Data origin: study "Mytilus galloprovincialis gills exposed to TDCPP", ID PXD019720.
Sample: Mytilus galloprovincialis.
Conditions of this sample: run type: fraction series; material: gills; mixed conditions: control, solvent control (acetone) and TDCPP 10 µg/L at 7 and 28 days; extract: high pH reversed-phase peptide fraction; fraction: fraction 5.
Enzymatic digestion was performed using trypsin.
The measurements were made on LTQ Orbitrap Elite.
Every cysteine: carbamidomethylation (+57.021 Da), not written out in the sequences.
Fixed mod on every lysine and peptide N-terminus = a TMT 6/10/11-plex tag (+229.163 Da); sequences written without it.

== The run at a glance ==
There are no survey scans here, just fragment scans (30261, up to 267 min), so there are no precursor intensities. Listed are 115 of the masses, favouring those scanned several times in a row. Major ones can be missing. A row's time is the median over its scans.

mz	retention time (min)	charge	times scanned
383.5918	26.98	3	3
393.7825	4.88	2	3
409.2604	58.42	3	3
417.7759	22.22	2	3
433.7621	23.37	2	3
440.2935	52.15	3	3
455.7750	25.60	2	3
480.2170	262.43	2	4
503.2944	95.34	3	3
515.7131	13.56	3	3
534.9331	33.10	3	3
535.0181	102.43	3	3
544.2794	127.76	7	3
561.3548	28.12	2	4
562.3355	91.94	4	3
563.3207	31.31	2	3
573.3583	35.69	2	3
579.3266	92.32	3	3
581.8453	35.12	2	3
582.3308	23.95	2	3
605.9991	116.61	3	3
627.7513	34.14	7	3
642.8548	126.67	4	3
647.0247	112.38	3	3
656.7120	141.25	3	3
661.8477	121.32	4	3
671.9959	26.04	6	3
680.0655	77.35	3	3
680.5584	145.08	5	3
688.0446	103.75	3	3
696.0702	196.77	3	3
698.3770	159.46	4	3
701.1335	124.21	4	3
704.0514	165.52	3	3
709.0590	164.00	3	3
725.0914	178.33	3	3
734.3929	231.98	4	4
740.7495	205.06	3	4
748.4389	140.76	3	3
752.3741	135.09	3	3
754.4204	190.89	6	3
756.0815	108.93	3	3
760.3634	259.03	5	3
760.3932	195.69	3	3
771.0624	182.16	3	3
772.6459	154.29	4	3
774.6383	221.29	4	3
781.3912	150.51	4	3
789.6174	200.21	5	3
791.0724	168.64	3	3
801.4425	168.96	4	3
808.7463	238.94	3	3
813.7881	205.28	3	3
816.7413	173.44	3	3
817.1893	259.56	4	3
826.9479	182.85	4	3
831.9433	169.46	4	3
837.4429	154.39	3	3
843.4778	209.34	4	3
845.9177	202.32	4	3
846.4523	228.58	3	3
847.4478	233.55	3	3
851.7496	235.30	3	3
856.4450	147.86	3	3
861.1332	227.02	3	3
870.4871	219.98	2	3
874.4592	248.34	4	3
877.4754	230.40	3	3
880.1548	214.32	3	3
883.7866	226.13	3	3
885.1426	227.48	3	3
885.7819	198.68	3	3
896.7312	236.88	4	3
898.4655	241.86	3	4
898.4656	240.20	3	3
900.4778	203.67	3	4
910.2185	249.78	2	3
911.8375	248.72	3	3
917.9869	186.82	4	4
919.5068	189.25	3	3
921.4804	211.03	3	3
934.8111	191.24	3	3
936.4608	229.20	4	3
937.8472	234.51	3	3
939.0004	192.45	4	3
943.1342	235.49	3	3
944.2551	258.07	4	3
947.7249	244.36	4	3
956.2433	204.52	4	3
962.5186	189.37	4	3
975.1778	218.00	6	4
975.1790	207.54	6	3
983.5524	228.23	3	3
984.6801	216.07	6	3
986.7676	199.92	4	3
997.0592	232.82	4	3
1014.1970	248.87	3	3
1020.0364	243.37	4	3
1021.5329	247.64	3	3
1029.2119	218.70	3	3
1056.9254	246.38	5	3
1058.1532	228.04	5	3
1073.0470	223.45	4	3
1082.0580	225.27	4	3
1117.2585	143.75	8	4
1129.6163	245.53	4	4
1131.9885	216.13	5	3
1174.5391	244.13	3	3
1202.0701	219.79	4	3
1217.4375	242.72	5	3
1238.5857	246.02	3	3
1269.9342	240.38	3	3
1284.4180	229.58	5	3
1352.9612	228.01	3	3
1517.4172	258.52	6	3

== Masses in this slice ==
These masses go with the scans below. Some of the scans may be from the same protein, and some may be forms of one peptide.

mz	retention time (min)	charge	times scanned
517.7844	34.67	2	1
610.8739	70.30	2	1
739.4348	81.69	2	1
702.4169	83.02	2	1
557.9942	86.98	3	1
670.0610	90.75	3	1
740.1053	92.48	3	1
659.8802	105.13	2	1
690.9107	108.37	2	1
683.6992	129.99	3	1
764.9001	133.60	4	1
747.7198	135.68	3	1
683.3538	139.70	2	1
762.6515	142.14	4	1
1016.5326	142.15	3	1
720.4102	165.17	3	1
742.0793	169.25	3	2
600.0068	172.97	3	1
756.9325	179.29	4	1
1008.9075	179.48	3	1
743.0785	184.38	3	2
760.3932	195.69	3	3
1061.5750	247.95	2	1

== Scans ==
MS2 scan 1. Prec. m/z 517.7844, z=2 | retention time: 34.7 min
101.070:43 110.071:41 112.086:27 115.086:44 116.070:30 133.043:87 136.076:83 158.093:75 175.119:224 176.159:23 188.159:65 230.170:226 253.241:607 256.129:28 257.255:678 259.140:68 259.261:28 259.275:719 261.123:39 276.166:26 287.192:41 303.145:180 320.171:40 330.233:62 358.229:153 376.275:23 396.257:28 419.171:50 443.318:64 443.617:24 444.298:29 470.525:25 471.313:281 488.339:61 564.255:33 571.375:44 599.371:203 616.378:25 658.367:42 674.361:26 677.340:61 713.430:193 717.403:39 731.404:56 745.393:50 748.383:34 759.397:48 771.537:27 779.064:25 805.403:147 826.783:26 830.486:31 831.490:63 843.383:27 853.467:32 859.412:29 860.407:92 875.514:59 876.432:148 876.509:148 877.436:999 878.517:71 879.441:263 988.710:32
Call: GALQCTR, confident
Fragment matches: y1+ at 175.12, y2+ at 276.17, y4+ at 564.26, y5+ at 677.34, y6+ at 748.38, b1+ at 287.19, b2+ at 358.23, b3+ at 471.31, b4+ at 599.37, b5+ at 759.40, y1-NH3+ at 158.09, y2-NH3+ at 259.14, y3-NH3+ at 419.17, a2+ at 330.23, a3+ at 443.32, a4+ at 571.38, a5+ at 731.40, immonium Q at 101.07, immonium R-NH3 at 112.09, immonium C(cam) at 133.04, cleaved tag at 230.17

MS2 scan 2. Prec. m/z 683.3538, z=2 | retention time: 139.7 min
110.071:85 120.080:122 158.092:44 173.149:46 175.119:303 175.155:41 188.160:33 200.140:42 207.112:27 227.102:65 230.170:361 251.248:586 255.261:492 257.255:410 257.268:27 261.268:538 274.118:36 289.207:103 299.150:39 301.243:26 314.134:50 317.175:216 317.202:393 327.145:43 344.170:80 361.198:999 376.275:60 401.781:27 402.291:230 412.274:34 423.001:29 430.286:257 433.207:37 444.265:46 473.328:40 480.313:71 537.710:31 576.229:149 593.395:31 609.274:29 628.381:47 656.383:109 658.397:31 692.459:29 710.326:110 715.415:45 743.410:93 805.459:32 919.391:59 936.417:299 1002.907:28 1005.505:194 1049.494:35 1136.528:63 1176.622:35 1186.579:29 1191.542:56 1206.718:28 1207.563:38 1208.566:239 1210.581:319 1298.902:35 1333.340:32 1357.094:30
Call: SIPESFDWR, confident
Fragment matches: y1+ at 175.12, y2+ at 361.20, y5+ at 710.33, y7+ at 936.42, y8+ at 1049.49, b1+ at 317.20, b2+ at 430.29, b4+ at 656.38, b5+ at 743.41, b7+ at 1005.51, y1-NH3+ at 158.09, y2-NH3+ at 344.17, y7-NH3+ at 919.39, b2-H2O+ at 412.27, a1+ at 289.21, a2+ at 402.29, a4+ at 628.38, a5+ at 715.42, int(PE) at 227.10, int(PES) at 314.13, int(PESFD) at 576.23, immonium F at 120.08, cleaved tag at 230.17

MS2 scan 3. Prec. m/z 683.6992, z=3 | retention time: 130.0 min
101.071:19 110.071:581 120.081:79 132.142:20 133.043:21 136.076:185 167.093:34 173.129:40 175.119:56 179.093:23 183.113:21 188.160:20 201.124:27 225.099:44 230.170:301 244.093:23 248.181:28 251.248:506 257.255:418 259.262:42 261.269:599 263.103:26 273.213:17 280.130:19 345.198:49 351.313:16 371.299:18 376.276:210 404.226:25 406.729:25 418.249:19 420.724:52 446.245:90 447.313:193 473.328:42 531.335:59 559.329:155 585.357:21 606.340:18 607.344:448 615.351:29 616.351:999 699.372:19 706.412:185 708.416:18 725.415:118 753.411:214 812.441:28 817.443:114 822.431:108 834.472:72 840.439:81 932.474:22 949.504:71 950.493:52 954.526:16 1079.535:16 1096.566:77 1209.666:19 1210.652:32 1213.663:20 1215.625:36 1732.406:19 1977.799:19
Call: DTLGHSLFDQVCAK, confident
Fragment matches: y1+ at 376.28, y2+ at 447.31, y3+ at 607.34, y4+ at 706.41, y5+ at 834.47, y6+ at 949.50, y7+ at 1096.57, b1+ at 345.20, b2+ at 446.25, b3+ at 559.33, b4+ at 616.35, b5+ at 753.41, b6+ at 840.44, b6++ at 420.72, b9+ at 1215.63, y5-NH3+ at 817.44, y6-NH3+ at 932.47, y7-NH3+ at 1079.54, b6-H2O+ at 822.43, a2+ at 418.25, a3+ at 531.34, a5+ at 725.42, int(SL-CO) at 173.13, int(SL-H2O) at 183.11, int(SL) at 201.12, int(HS) at 225.10, int(DQ) at 244.09, int(FD) at 263.10, immonium Q at 101.07, immonium H at 110.07, immonium F at 120.08, immonium C(cam) at 133.04, cleaved tag at 230.17

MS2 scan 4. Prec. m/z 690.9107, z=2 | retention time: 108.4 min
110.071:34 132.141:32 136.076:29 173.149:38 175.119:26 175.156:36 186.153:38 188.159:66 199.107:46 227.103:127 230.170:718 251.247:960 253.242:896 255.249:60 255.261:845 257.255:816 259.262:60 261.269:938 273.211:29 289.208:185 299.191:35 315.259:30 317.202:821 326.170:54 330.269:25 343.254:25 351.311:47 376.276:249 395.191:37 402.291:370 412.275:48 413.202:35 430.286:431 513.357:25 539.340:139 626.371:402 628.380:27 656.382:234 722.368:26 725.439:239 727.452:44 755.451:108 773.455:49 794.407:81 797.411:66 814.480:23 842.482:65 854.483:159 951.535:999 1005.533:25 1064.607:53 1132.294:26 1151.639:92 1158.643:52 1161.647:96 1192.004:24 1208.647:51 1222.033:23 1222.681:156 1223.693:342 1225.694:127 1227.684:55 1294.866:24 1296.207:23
Call: SIPEVSYK, confident
Fragment matches: y1+ at 376.28, y2+ at 539.34, y3+ at 626.37, y4+ at 725.44, y5+ at 854.48, y6+ at 951.54, b1+ at 317.20, b2+ at 430.29, b4+ at 656.38, b5+ at 755.45, b6+ at 842.48, b2-H2O+ at 412.28, a1+ at 289.21, a2+ at 402.29, a5+ at 727.45, int(PEV) at 326.17, int(PEVS) at 413.20, immonium Y at 136.08, cleaved tag at 230.17

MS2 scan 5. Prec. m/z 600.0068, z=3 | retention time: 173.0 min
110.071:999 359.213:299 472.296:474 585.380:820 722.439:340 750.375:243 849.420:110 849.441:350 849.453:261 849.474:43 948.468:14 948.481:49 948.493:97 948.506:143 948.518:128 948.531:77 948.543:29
Call: ELIHQVVEEFGIR, confident
Fragment matches: y6+ at 750.38, y7+ at 849.44, y8+ at 948.52, b1+ at 359.21, b2+ at 472.30, b3+ at 585.38, b4+ at 722.44, immonium H at 110.07

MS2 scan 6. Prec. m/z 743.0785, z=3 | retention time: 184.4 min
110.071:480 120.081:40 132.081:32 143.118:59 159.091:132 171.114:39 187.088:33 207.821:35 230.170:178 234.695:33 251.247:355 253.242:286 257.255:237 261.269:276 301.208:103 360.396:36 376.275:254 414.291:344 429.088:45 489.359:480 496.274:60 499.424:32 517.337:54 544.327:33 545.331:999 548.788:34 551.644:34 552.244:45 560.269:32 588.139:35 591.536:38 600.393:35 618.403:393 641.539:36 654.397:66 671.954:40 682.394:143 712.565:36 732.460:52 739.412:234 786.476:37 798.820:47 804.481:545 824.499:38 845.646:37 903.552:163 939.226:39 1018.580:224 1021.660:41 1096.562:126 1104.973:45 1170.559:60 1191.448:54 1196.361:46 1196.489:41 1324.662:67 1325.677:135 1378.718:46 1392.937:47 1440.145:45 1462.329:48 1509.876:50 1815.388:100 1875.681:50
Call: ALMHGIEDIDVWELK, confident
Fragment matches: y1+ at 376.28, y2+ at 489.36, y3+ at 618.40, y4+ at 804.48, y5+ at 903.55, y6+ at 1018.58, b1+ at 301.21, b2+ at 414.29, b3+ at 545.33, b4+ at 682.39, b5+ at 739.41, b8+ at 1096.56, b8++ at 548.79, b10+ at 1324.66, y3-H2O+ at 600.39, y4-H2O+ at 786.48, a3+ at 517.34, a4+ at 654.40, int(GI-CO) at 143.12, int(GI) at 171.11, immonium H at 110.07, immonium W at 159.09, cleaved tag at 230.17

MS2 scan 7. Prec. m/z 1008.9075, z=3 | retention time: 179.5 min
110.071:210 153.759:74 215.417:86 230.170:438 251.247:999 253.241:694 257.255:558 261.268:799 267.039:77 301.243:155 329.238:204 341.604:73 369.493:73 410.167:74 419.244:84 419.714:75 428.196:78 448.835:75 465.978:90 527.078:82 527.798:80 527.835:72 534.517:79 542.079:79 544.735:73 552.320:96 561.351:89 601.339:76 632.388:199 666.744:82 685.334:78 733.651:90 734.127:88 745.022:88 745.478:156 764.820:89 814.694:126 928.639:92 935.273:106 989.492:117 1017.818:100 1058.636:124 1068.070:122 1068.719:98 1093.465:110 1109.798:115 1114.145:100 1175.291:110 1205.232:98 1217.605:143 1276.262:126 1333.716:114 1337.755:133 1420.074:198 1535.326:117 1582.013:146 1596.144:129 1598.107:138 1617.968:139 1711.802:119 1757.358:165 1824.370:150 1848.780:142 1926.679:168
Call: VTSDEVELDKLSTYQILANAK, fairly confident
Fragment matches: y3+ at 561.35, y4+ at 632.39, y5+ at 745.48, y10+ at 1337.76, b1+ at 329.24, b7+ at 989.49, b9+ at 1217.61, a1+ at 301.24, cleaved tag at 230.17

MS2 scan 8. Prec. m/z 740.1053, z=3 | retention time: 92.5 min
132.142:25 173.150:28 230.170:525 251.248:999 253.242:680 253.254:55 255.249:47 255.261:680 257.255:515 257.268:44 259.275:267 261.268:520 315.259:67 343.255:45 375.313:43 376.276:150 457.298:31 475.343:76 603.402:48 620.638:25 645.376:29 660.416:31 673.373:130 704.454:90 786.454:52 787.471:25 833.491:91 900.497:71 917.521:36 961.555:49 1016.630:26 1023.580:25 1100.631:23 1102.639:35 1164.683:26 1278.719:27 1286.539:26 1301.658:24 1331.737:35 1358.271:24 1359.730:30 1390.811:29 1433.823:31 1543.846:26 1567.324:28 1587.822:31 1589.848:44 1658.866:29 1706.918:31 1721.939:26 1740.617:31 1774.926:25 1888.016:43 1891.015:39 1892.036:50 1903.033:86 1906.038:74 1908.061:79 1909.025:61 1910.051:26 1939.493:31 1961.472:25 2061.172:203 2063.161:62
Call: LNSELNKQETQVK, fairly confident
Fragment matches: y1+ at 376.28, y2+ at 475.34, y3+ at 603.40, y4+ at 704.45, y5+ at 833.49, y6+ at 961.56, b1+ at 343.26, b2+ at 457.30, b4+ at 673.37, b5+ at 786.45, b6+ at 900.50, a1+ at 315.26, a4+ at 645.38, cleaved tag at 230.17

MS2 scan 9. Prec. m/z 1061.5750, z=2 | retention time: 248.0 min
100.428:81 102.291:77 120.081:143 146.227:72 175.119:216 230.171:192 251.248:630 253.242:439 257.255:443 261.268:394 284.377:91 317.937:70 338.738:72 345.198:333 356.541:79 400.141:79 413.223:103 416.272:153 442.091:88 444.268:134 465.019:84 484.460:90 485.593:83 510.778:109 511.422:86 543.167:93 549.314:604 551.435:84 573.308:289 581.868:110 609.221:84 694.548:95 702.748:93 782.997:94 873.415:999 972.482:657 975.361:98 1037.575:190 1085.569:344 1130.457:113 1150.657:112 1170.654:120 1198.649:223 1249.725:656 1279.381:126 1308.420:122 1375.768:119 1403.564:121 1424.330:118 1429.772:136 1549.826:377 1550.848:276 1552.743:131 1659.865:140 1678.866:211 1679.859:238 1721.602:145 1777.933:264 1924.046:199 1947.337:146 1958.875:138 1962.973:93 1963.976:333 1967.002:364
Call: DVEGQDVLLFIDNIFR, confident
Fragment matches: y1+ at 175.12, y4+ at 549.31, y8+ at 1037.58, y9+ at 1150.66, y10+ at 1249.73, y13+ at 1549.83, y14+ at 1678.87, y15+ at 1777.93, b1+ at 345.20, b2+ at 444.27, b3+ at 573.31, b6+ at 873.42, b7+ at 972.48, b8+ at 1085.57, b9+ at 1198.65, y8-NH3++ at 510.78, a2+ at 416.27, a9+ at 1170.65, immonium F at 120.08, cleaved tag at 230.17, y14+ 13C at 1679.86

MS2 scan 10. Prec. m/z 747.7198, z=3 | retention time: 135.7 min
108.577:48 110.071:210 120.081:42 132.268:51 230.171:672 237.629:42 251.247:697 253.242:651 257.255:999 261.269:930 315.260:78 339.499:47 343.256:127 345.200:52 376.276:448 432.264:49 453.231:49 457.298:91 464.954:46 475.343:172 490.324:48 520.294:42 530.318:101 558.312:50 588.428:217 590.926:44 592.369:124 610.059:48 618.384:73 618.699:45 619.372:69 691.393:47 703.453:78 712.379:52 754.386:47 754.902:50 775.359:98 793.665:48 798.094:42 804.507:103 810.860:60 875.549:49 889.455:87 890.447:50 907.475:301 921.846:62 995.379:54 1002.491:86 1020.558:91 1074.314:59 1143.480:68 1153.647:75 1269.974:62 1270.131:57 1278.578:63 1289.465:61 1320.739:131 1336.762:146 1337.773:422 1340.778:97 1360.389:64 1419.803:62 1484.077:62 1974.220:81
Call: GDGVCGLNTMCTSAIVK, leaning
Fragment matches: y1+ at 376.28, y2+ at 475.34, y3+ at 588.43, b4+ at 558.31, b6+ at 775.36, b8+ at 1002.49, cleaved tag at 230.17

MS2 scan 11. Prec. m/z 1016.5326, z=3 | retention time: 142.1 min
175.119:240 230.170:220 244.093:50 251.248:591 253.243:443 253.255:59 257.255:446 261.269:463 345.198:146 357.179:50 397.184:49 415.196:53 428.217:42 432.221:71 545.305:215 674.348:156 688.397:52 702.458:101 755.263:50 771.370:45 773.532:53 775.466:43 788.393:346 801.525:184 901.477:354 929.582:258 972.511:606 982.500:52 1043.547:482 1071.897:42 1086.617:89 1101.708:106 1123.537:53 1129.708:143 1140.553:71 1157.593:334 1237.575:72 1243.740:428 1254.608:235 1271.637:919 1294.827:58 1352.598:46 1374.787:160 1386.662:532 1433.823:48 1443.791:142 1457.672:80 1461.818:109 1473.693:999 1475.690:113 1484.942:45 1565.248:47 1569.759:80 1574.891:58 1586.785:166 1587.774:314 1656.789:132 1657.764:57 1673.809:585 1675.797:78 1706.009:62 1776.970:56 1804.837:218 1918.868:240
Call: DKVQSLNMSLSDNNAALNELQER, confident
Fragment matches: y1+ at 175.12, y3+ at 432.22, y4+ at 545.31, y5+ at 674.35, y6+ at 788.39, y7+ at 901.48, y8+ at 972.51, y9+ at 1043.55, y10+ at 1157.59, y11+ at 1271.64, y12+ at 1386.66, y13+ at 1473.69, y14+ at 1586.79, y15+ at 1673.81, y16+ at 1804.84, b1+ at 345.20, b2+ at 702.46, b3+ at 801.53, b4+ at 929.58, b6+ at 1129.71, b7+ at 1243.74, b8+ at 1374.79, b9+ at 1461.82, b10+ at 1574.89, b12+ at 1776.97, y3-NH3+ at 415.20, y6-NH3+ at 771.37, y11-NH3+ at 1254.61, y14-NH3+ at 1569.76, y15-NH3+ at 1656.79, b9-H2O+ at 1443.79, a3+ at 773.53, a6+ at 1101.71, a9+ at 1433.82, int(NE) at 244.09, int(LNE) at 357.18, int(ALNE) at 428.22, cleaved tag at 230.17, y14+ 13C at 1587.77

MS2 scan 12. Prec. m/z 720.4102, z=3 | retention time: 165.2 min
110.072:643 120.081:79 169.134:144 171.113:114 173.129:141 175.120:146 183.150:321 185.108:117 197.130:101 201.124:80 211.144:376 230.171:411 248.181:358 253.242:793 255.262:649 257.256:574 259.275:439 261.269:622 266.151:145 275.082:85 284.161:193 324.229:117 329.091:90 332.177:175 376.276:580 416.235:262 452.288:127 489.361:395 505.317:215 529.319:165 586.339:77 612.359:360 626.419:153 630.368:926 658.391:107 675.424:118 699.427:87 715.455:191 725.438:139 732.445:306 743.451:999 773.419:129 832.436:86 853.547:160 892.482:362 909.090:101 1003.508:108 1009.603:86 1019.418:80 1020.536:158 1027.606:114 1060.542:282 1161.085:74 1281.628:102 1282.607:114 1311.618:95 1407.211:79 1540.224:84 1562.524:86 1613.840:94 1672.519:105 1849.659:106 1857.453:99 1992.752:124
Call: ADITIPVSLQCGGLEK, confident
Fragment matches: y1+ at 376.28, y2+ at 505.32, y4+ at 675.42, y5+ at 732.45, y6+ at 892.48, y7+ at 1020.54, b2+ at 416.24, b3+ at 529.32, b4+ at 630.37, b5+ at 743.45, y7-NH3+ at 1003.51, b4-H2O+ at 612.36, b5-H2O+ at 725.44, a5+ at 715.46, int(PVS-H2O) at 266.15, int(CGG) at 275.08, int(PVS) at 284.16, cleaved tag at 230.17

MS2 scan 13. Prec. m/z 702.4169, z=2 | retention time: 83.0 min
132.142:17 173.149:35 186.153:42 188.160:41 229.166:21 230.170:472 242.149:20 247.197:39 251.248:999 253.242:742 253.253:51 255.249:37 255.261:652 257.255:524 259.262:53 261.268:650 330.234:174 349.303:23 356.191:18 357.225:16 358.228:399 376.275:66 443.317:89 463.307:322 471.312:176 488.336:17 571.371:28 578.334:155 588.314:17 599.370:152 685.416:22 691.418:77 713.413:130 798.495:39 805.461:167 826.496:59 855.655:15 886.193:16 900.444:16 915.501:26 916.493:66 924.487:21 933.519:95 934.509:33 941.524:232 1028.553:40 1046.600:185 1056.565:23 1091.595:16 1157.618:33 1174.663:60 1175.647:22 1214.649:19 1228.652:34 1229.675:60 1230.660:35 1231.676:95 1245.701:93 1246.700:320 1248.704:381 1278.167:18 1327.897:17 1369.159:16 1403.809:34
Call: QIQNLDSK, confident
Fragment matches: y1+ at 376.28, y2+ at 463.31, y3+ at 578.33, y4+ at 691.42, y5+ at 805.46, y6+ at 933.52, y7+ at 1046.60, b1+ at 358.23, b2+ at 471.31, b3+ at 599.37, b4+ at 713.41, b5+ at 826.50, b6+ at 941.52, b7+ at 1028.55, y6-H2O+ at 915.50, y6-NH3+ at 916.49, a1+ at 330.23, a2+ at 443.32, a3+ at 571.37, a4+ at 685.42, int(IQN) at 356.19, cleaved tag at 230.17

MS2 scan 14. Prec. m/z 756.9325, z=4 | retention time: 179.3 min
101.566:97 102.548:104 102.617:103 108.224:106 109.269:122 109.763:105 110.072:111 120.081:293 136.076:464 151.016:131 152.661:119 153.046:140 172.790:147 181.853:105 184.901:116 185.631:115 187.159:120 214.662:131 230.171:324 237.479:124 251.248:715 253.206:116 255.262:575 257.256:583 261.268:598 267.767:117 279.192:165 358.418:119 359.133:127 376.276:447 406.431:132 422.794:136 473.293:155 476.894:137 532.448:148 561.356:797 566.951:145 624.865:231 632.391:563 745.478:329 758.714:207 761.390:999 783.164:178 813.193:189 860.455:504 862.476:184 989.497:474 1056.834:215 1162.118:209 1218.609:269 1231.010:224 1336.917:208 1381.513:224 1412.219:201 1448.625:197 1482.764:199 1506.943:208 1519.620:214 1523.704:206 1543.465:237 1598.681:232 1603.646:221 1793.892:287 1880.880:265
Same neutral mass as scan 7, at another charge and at about the same time. Recurring here: scan 7's b7+, y3+, y4+ and y5+.
Call: VTSDEVELDKLSTYQILANAK, fairly confident
Fragment matches: y1+ at 376.28, y3+ at 561.36, y4+ at 632.39, y5+ at 745.48, b5+ at 761.39, b6+ at 860.46, b7+ at 989.50, immonium Y at 136.08, cleaved tag at 230.17

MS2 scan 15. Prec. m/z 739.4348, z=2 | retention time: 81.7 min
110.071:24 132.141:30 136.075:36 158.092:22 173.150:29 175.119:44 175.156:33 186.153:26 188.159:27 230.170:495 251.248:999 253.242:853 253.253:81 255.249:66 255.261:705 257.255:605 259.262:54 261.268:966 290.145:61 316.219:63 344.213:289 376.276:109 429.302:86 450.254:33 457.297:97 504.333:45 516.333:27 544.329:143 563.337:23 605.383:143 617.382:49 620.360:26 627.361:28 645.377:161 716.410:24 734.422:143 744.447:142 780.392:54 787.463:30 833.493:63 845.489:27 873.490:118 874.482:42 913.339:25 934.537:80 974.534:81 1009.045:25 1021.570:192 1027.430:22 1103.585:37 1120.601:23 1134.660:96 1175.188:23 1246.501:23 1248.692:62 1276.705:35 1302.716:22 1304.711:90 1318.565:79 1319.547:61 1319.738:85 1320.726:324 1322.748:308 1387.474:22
Call: NLSTVETQK, confident
Fragment matches: y1+ at 376.28, y2+ at 504.33, y3+ at 605.38, y4+ at 734.42, y5+ at 833.49, y6+ at 934.54, y7+ at 1021.57, y8+ at 1134.66, b1+ at 344.21, b2+ at 457.30, b3+ at 544.33, b4+ at 645.38, b5+ at 744.45, b6+ at 873.49, b7+ at 974.53, y4-H2O+ at 716.41, b4-H2O+ at 627.36, a1+ at 316.22, a2+ at 429.30, a3+ at 516.33, a4+ at 617.38, a6+ at 845.49, cleaved tag at 230.17

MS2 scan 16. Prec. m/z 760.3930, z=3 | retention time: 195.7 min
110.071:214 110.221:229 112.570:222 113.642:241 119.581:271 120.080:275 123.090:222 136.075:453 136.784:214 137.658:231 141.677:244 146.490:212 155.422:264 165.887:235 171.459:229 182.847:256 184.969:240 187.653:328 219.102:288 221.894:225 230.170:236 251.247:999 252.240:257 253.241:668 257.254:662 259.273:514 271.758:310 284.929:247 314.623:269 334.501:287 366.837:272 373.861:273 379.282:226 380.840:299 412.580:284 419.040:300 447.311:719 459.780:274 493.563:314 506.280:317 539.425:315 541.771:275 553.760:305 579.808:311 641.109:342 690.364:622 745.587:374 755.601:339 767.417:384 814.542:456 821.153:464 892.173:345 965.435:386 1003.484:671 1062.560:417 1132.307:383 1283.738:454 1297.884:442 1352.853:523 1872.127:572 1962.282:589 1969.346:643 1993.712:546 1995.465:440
Call: EFPSPTDFYENYIAK, fairly confident
Fragment matches: y2+ at 447.31, b2+ at 506.28, b4+ at 690.36, b7+ at 1003.48, immonium F at 120.08, immonium Y at 136.08, cleaved tag at 230.17

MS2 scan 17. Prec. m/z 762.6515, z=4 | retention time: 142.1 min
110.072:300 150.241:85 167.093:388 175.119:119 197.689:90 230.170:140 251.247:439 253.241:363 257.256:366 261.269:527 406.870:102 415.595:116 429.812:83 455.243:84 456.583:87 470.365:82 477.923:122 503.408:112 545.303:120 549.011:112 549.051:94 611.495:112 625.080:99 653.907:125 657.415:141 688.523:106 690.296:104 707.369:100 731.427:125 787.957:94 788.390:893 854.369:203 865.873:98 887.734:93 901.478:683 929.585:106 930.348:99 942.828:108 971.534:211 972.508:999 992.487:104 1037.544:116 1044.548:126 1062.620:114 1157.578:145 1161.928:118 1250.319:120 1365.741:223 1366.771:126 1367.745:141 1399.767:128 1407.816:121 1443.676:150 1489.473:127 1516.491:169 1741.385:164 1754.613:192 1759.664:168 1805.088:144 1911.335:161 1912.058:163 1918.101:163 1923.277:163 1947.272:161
The same neutral mass as scan 11, in a different charge state and at about the same time. Shared peaks include that scan's b4+, y1+, y4+, y6+, y7+, y8+ and y10+.
Call: DKVQSLNMSLSDNNAALNELQER, fairly confident
Fragment matches: y1+ at 175.12, y4+ at 545.30, y6+ at 788.39, y7+ at 901.48, y8+ at 972.51, y10+ at 1157.58, b4+ at 929.59, b10++ at 787.96, cleaved tag at 230.17

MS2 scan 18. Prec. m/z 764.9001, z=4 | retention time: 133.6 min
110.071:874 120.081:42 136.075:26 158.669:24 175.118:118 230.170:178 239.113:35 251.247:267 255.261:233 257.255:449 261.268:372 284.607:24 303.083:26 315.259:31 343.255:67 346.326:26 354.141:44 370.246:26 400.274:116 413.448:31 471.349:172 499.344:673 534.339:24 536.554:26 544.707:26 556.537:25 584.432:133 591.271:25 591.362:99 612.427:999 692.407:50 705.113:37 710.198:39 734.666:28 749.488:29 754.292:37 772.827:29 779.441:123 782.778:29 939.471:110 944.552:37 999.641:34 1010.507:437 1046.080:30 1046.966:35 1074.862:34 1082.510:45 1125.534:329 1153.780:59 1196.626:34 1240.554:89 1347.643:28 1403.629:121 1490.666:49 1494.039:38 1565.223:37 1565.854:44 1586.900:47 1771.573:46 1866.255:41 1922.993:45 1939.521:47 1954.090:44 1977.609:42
Call: IGVLHTDTETKYDDACSTGFVIR, confident
Fragment matches: y1+ at 175.12, y4+ at 534.34, y5+ at 591.36, y6+ at 692.41, y7+ at 779.44, y8+ at 939.47, y9+ at 1010.51, y10+ at 1125.53, y11+ at 1240.55, y12+ at 1403.63, b1+ at 343.26, b2+ at 400.27, b3+ at 499.34, b4+ at 612.43, b5+ at 749.49, y3-NH3+ at 370.25, a1+ at 315.26, a3+ at 471.35, a4+ at 584.43, int(HT) at 239.11, int(HTD) at 354.14, immonium H at 110.07, immonium F at 120.08, immonium Y at 136.08, cleaved tag at 230.17

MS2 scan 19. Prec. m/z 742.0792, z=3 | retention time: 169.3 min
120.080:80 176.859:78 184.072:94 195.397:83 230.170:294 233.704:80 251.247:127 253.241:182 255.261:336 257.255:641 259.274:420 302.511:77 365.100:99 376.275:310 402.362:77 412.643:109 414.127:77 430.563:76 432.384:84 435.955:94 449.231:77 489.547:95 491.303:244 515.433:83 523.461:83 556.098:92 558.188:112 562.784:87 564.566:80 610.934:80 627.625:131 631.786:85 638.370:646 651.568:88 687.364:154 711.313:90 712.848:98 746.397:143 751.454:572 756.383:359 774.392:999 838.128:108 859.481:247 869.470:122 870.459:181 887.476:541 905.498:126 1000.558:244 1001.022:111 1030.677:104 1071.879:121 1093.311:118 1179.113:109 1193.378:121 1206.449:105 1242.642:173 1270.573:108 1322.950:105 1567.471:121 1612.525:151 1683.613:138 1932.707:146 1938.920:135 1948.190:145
Call: AGQSNSIIDGSTLIFDK, confident
Fragment matches: y1+ at 376.28, y2+ at 491.30, y3+ at 638.37, y4+ at 751.45, b5+ at 687.36, b6+ at 774.39, b7+ at 887.48, b8+ at 1000.56, b6-H2O+ at 756.38, b7-H2O+ at 869.47, a6+ at 746.40, a7+ at 859.48, immonium F at 120.08, cleaved tag at 230.17

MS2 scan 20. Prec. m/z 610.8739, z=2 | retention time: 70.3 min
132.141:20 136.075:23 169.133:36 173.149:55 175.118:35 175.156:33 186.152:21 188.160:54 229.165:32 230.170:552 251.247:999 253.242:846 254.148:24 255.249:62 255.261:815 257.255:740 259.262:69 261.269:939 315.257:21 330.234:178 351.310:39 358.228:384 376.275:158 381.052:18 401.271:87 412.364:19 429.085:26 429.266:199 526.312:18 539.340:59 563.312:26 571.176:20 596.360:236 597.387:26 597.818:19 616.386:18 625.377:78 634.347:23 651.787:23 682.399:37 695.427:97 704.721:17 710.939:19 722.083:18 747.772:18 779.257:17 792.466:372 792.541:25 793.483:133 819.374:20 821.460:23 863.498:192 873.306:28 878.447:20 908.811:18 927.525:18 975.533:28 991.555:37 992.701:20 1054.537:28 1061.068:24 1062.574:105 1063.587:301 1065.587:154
Call: QAPVGYK, confident
Fragment matches: y1+ at 376.28, y2+ at 539.34, y3+ at 596.36, y4+ at 695.43, y5+ at 792.47, b1+ at 358.23, b2+ at 429.27, b3+ at 526.31, b4+ at 625.38, b5+ at 682.40, a1+ at 330.23, a2+ at 401.27, a4+ at 597.39, int(PVG) at 254.15, immonium Y at 136.08, cleaved tag at 230.17

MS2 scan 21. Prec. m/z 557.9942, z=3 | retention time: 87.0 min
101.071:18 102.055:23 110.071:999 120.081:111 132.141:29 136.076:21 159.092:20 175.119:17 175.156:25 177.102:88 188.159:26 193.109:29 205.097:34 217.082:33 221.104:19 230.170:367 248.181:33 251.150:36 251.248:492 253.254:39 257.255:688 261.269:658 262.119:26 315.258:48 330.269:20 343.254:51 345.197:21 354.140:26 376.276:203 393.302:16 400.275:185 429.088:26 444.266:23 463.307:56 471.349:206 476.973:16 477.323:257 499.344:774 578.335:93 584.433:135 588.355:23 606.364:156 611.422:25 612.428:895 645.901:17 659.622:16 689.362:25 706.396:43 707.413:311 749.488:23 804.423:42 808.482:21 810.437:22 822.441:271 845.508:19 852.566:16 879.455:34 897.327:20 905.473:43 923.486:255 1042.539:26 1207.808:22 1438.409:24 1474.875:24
Against scan 18, this peptide measures about 1384.61 Da lighter. Recurring here: that scan's b1+, b2+, b3+, b4+ and b5+.
Call: IGVLHTDTETK, confident
Fragment matches: y1+ at 376.28, y2+ at 477.32, y3+ at 606.36, y4+ at 707.41, y5+ at 822.44, y6+ at 923.49, b1+ at 343.25, b2+ at 400.28, b3+ at 499.34, b4+ at 612.43, b5+ at 749.49, y3-H2O+ at 588.36, y5-H2O+ at 804.42, y6-H2O+ at 905.47, y7-H2O+ at 1042.54, a1+ at 315.26, a3+ at 471.35, a4+ at 584.43, int(TD) at 217.08, int(LH) at 251.15, int(HTD) at 354.14, immonium E at 102.06, immonium H at 110.07, cleaved tag at 230.17

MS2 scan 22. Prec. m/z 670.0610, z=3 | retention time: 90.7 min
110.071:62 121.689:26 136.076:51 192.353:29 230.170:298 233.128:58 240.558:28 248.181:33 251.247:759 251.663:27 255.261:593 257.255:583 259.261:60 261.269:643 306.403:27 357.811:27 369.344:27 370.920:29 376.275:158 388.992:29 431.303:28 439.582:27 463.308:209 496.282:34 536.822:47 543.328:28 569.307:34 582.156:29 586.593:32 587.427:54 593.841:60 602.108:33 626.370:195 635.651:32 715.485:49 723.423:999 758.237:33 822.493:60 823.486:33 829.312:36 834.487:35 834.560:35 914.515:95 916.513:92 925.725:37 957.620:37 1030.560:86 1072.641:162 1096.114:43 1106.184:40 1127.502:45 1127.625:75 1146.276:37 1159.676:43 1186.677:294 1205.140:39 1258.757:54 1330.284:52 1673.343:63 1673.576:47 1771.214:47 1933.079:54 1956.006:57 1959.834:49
Call: KQIEDNVPYSK, confident
Fragment matches: y1+ at 376.28, y2+ at 463.31, y3+ at 626.37, y4+ at 723.42, y5+ at 822.49, b1+ at 587.43, b2+ at 715.49, b4+ at 957.62, b5+ at 1072.64, b5++ at 536.82, b6+ at 1186.68, b6++ at 593.84, immonium Y at 136.08, cleaved tag at 230.17

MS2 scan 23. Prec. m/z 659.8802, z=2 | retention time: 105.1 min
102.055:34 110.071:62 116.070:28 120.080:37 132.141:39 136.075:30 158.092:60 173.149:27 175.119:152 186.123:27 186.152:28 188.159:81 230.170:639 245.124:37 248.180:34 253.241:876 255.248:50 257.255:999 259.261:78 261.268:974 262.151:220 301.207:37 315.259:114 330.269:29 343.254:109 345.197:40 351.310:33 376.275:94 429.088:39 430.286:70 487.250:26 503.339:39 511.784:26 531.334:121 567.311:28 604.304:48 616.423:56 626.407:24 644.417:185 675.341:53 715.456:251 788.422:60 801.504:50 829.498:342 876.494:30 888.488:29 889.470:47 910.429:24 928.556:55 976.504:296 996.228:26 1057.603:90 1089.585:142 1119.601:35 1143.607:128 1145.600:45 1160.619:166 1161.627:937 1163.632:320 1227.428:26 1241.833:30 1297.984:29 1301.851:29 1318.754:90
Call: LSTLANVESR, confident
Fragment matches: y1+ at 175.12, y2+ at 262.15, y5+ at 604.30, y6+ at 675.34, y7+ at 788.42, y8+ at 889.47, y9+ at 976.50, b1+ at 343.25, b2+ at 430.29, b3+ at 531.33, b4+ at 644.42, b5+ at 715.46, b6+ at 829.50, b7+ at 928.56, b8+ at 1057.60, y1-NH3+ at 158.09, y2-NH3+ at 245.12, b4-H2O+ at 626.41, a1+ at 315.26, a3+ at 503.34, a4+ at 616.42, a6+ at 801.50, precursor+ at 1318.75, immonium E at 102.06, cleaved tag at 230.17

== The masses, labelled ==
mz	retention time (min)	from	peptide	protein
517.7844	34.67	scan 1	GALQCTR	U2-associated protein SR140 (A0A8B6BK12)
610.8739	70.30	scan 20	QAPVGYK	FERM domain-containing protein (A0A8B6CA82)
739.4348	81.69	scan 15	NLSTVETQK	Rootletin (A0A8B6DRF6)
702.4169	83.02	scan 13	QIQNLDSK	Rootletin (A0A8B6DRF6)
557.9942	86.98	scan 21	IGVLHTDTETK	C1q domain-containing protein (A0A8B6FXF1)
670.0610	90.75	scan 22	KQIEDNVPYSK	MICOS complex subunit MIC60 (A0A8B6F587)
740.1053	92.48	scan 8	LNSELNKQETQVK	MICOS complex subunit MIC60 (A0A8B6F587)
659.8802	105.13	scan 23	LSTLANVESR	U2-associated protein SR140 (A0A8B6BK12)
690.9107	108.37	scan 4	SIPEVSYK	MICOS complex subunit MIC60 (A0A8B6F587)
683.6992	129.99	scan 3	DTLGHSLFDQVCAK	FERM domain-containing protein (A0A8B6CA82)
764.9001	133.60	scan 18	IGVLHTDTETKYDDACSTGFVIR	C1q domain-containing protein (A0A8B6FXF1)
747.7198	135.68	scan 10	GDGVCGLNTMCTSAIVK (uncertain)	Cathepsin F (A0A8B6GN74), if the peptide is right
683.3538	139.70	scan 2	SIPESFDWR	Cathepsin F (A0A8B6GN74)
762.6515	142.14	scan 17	DKVQSLNMSLSDNNAALNELQER	Rootletin (A0A8B6DRF6)
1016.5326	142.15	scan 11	DKVQSLNMSLSDNNAALNELQER	Rootletin (A0A8B6DRF6)
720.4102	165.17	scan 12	ADITIPVSLQCGGLEK	Lysine-specific demethylase 8 (A0A8B6EKY0)
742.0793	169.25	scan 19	AGQSNSIIDGSTLIFDK	C1q domain-containing protein (A0A8B6FXF1)
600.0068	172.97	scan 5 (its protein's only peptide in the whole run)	ELIHQVVEEFGIR	Sentrin-specific protease 8 (A0A8B6GK20) (rests on one peptide)
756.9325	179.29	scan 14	VTSDEVELDKLSTYQILANAK	MICOS complex subunit MIC60 (A0A8B6F587)
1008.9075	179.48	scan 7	VTSDEVELDKLSTYQILANAK	MICOS complex subunit MIC60 (A0A8B6F587)
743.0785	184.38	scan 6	ALMHGIEDIDVWELK	MICOS complex subunit MIC60 (A0A8B6F587)
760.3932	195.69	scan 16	EFPSPTDFYENYIAK	Lysine-specific demethylase 8 (A0A8B6EKY0)
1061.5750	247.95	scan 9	DVEGQDVLLFIDNIFR	ATP synthase subunit beta (A0A8B6H7T7)

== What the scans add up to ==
- Scans 1 and 23: 2 peptides of U2-associated protein SR140 (MGAL_10B030996, A0A8B6BK12). These scans cover residues 157-166 and 767-773 of its 1024 residues.
- Scans 3 and 20: 2 peptides of FERM domain-containing protein (MGAL_10B020586, A0A8B6CA82). These scans cover residues 35-48 and 286-292 of its 650 residues.
- Scans 4, 6, 7, 8, 14 and 22: 5 peptides of MICOS complex subunit MIC60 (MGAL_10B032260, A0A8B6F587). These scans cover residues 81-91, 306-318, 534-548, 575-582 and 636-656 of its 715 residues.
- Scans 11, 13, 15 and 17: 3 peptides of Rootletin (MGAL_10B000947, A0A8B6DRF6). These scans cover residues 21-28, 55-77 and 182-190 of its 210 residues.
- Scans 12 and 16: 2 peptides of Lysine-specific demethylase 8 (MGAL_10B018325, A0A8B6EKY0). These scans cover residues 52-66 and 144-159 of its 456 residues.
- Scans 18, 19 and 21: 3 peptides of C1q domain-containing protein (MGAL_10B042162, A0A8B6FXF1). These scans cover residues 40-56 and 115-137 of its 174 residues.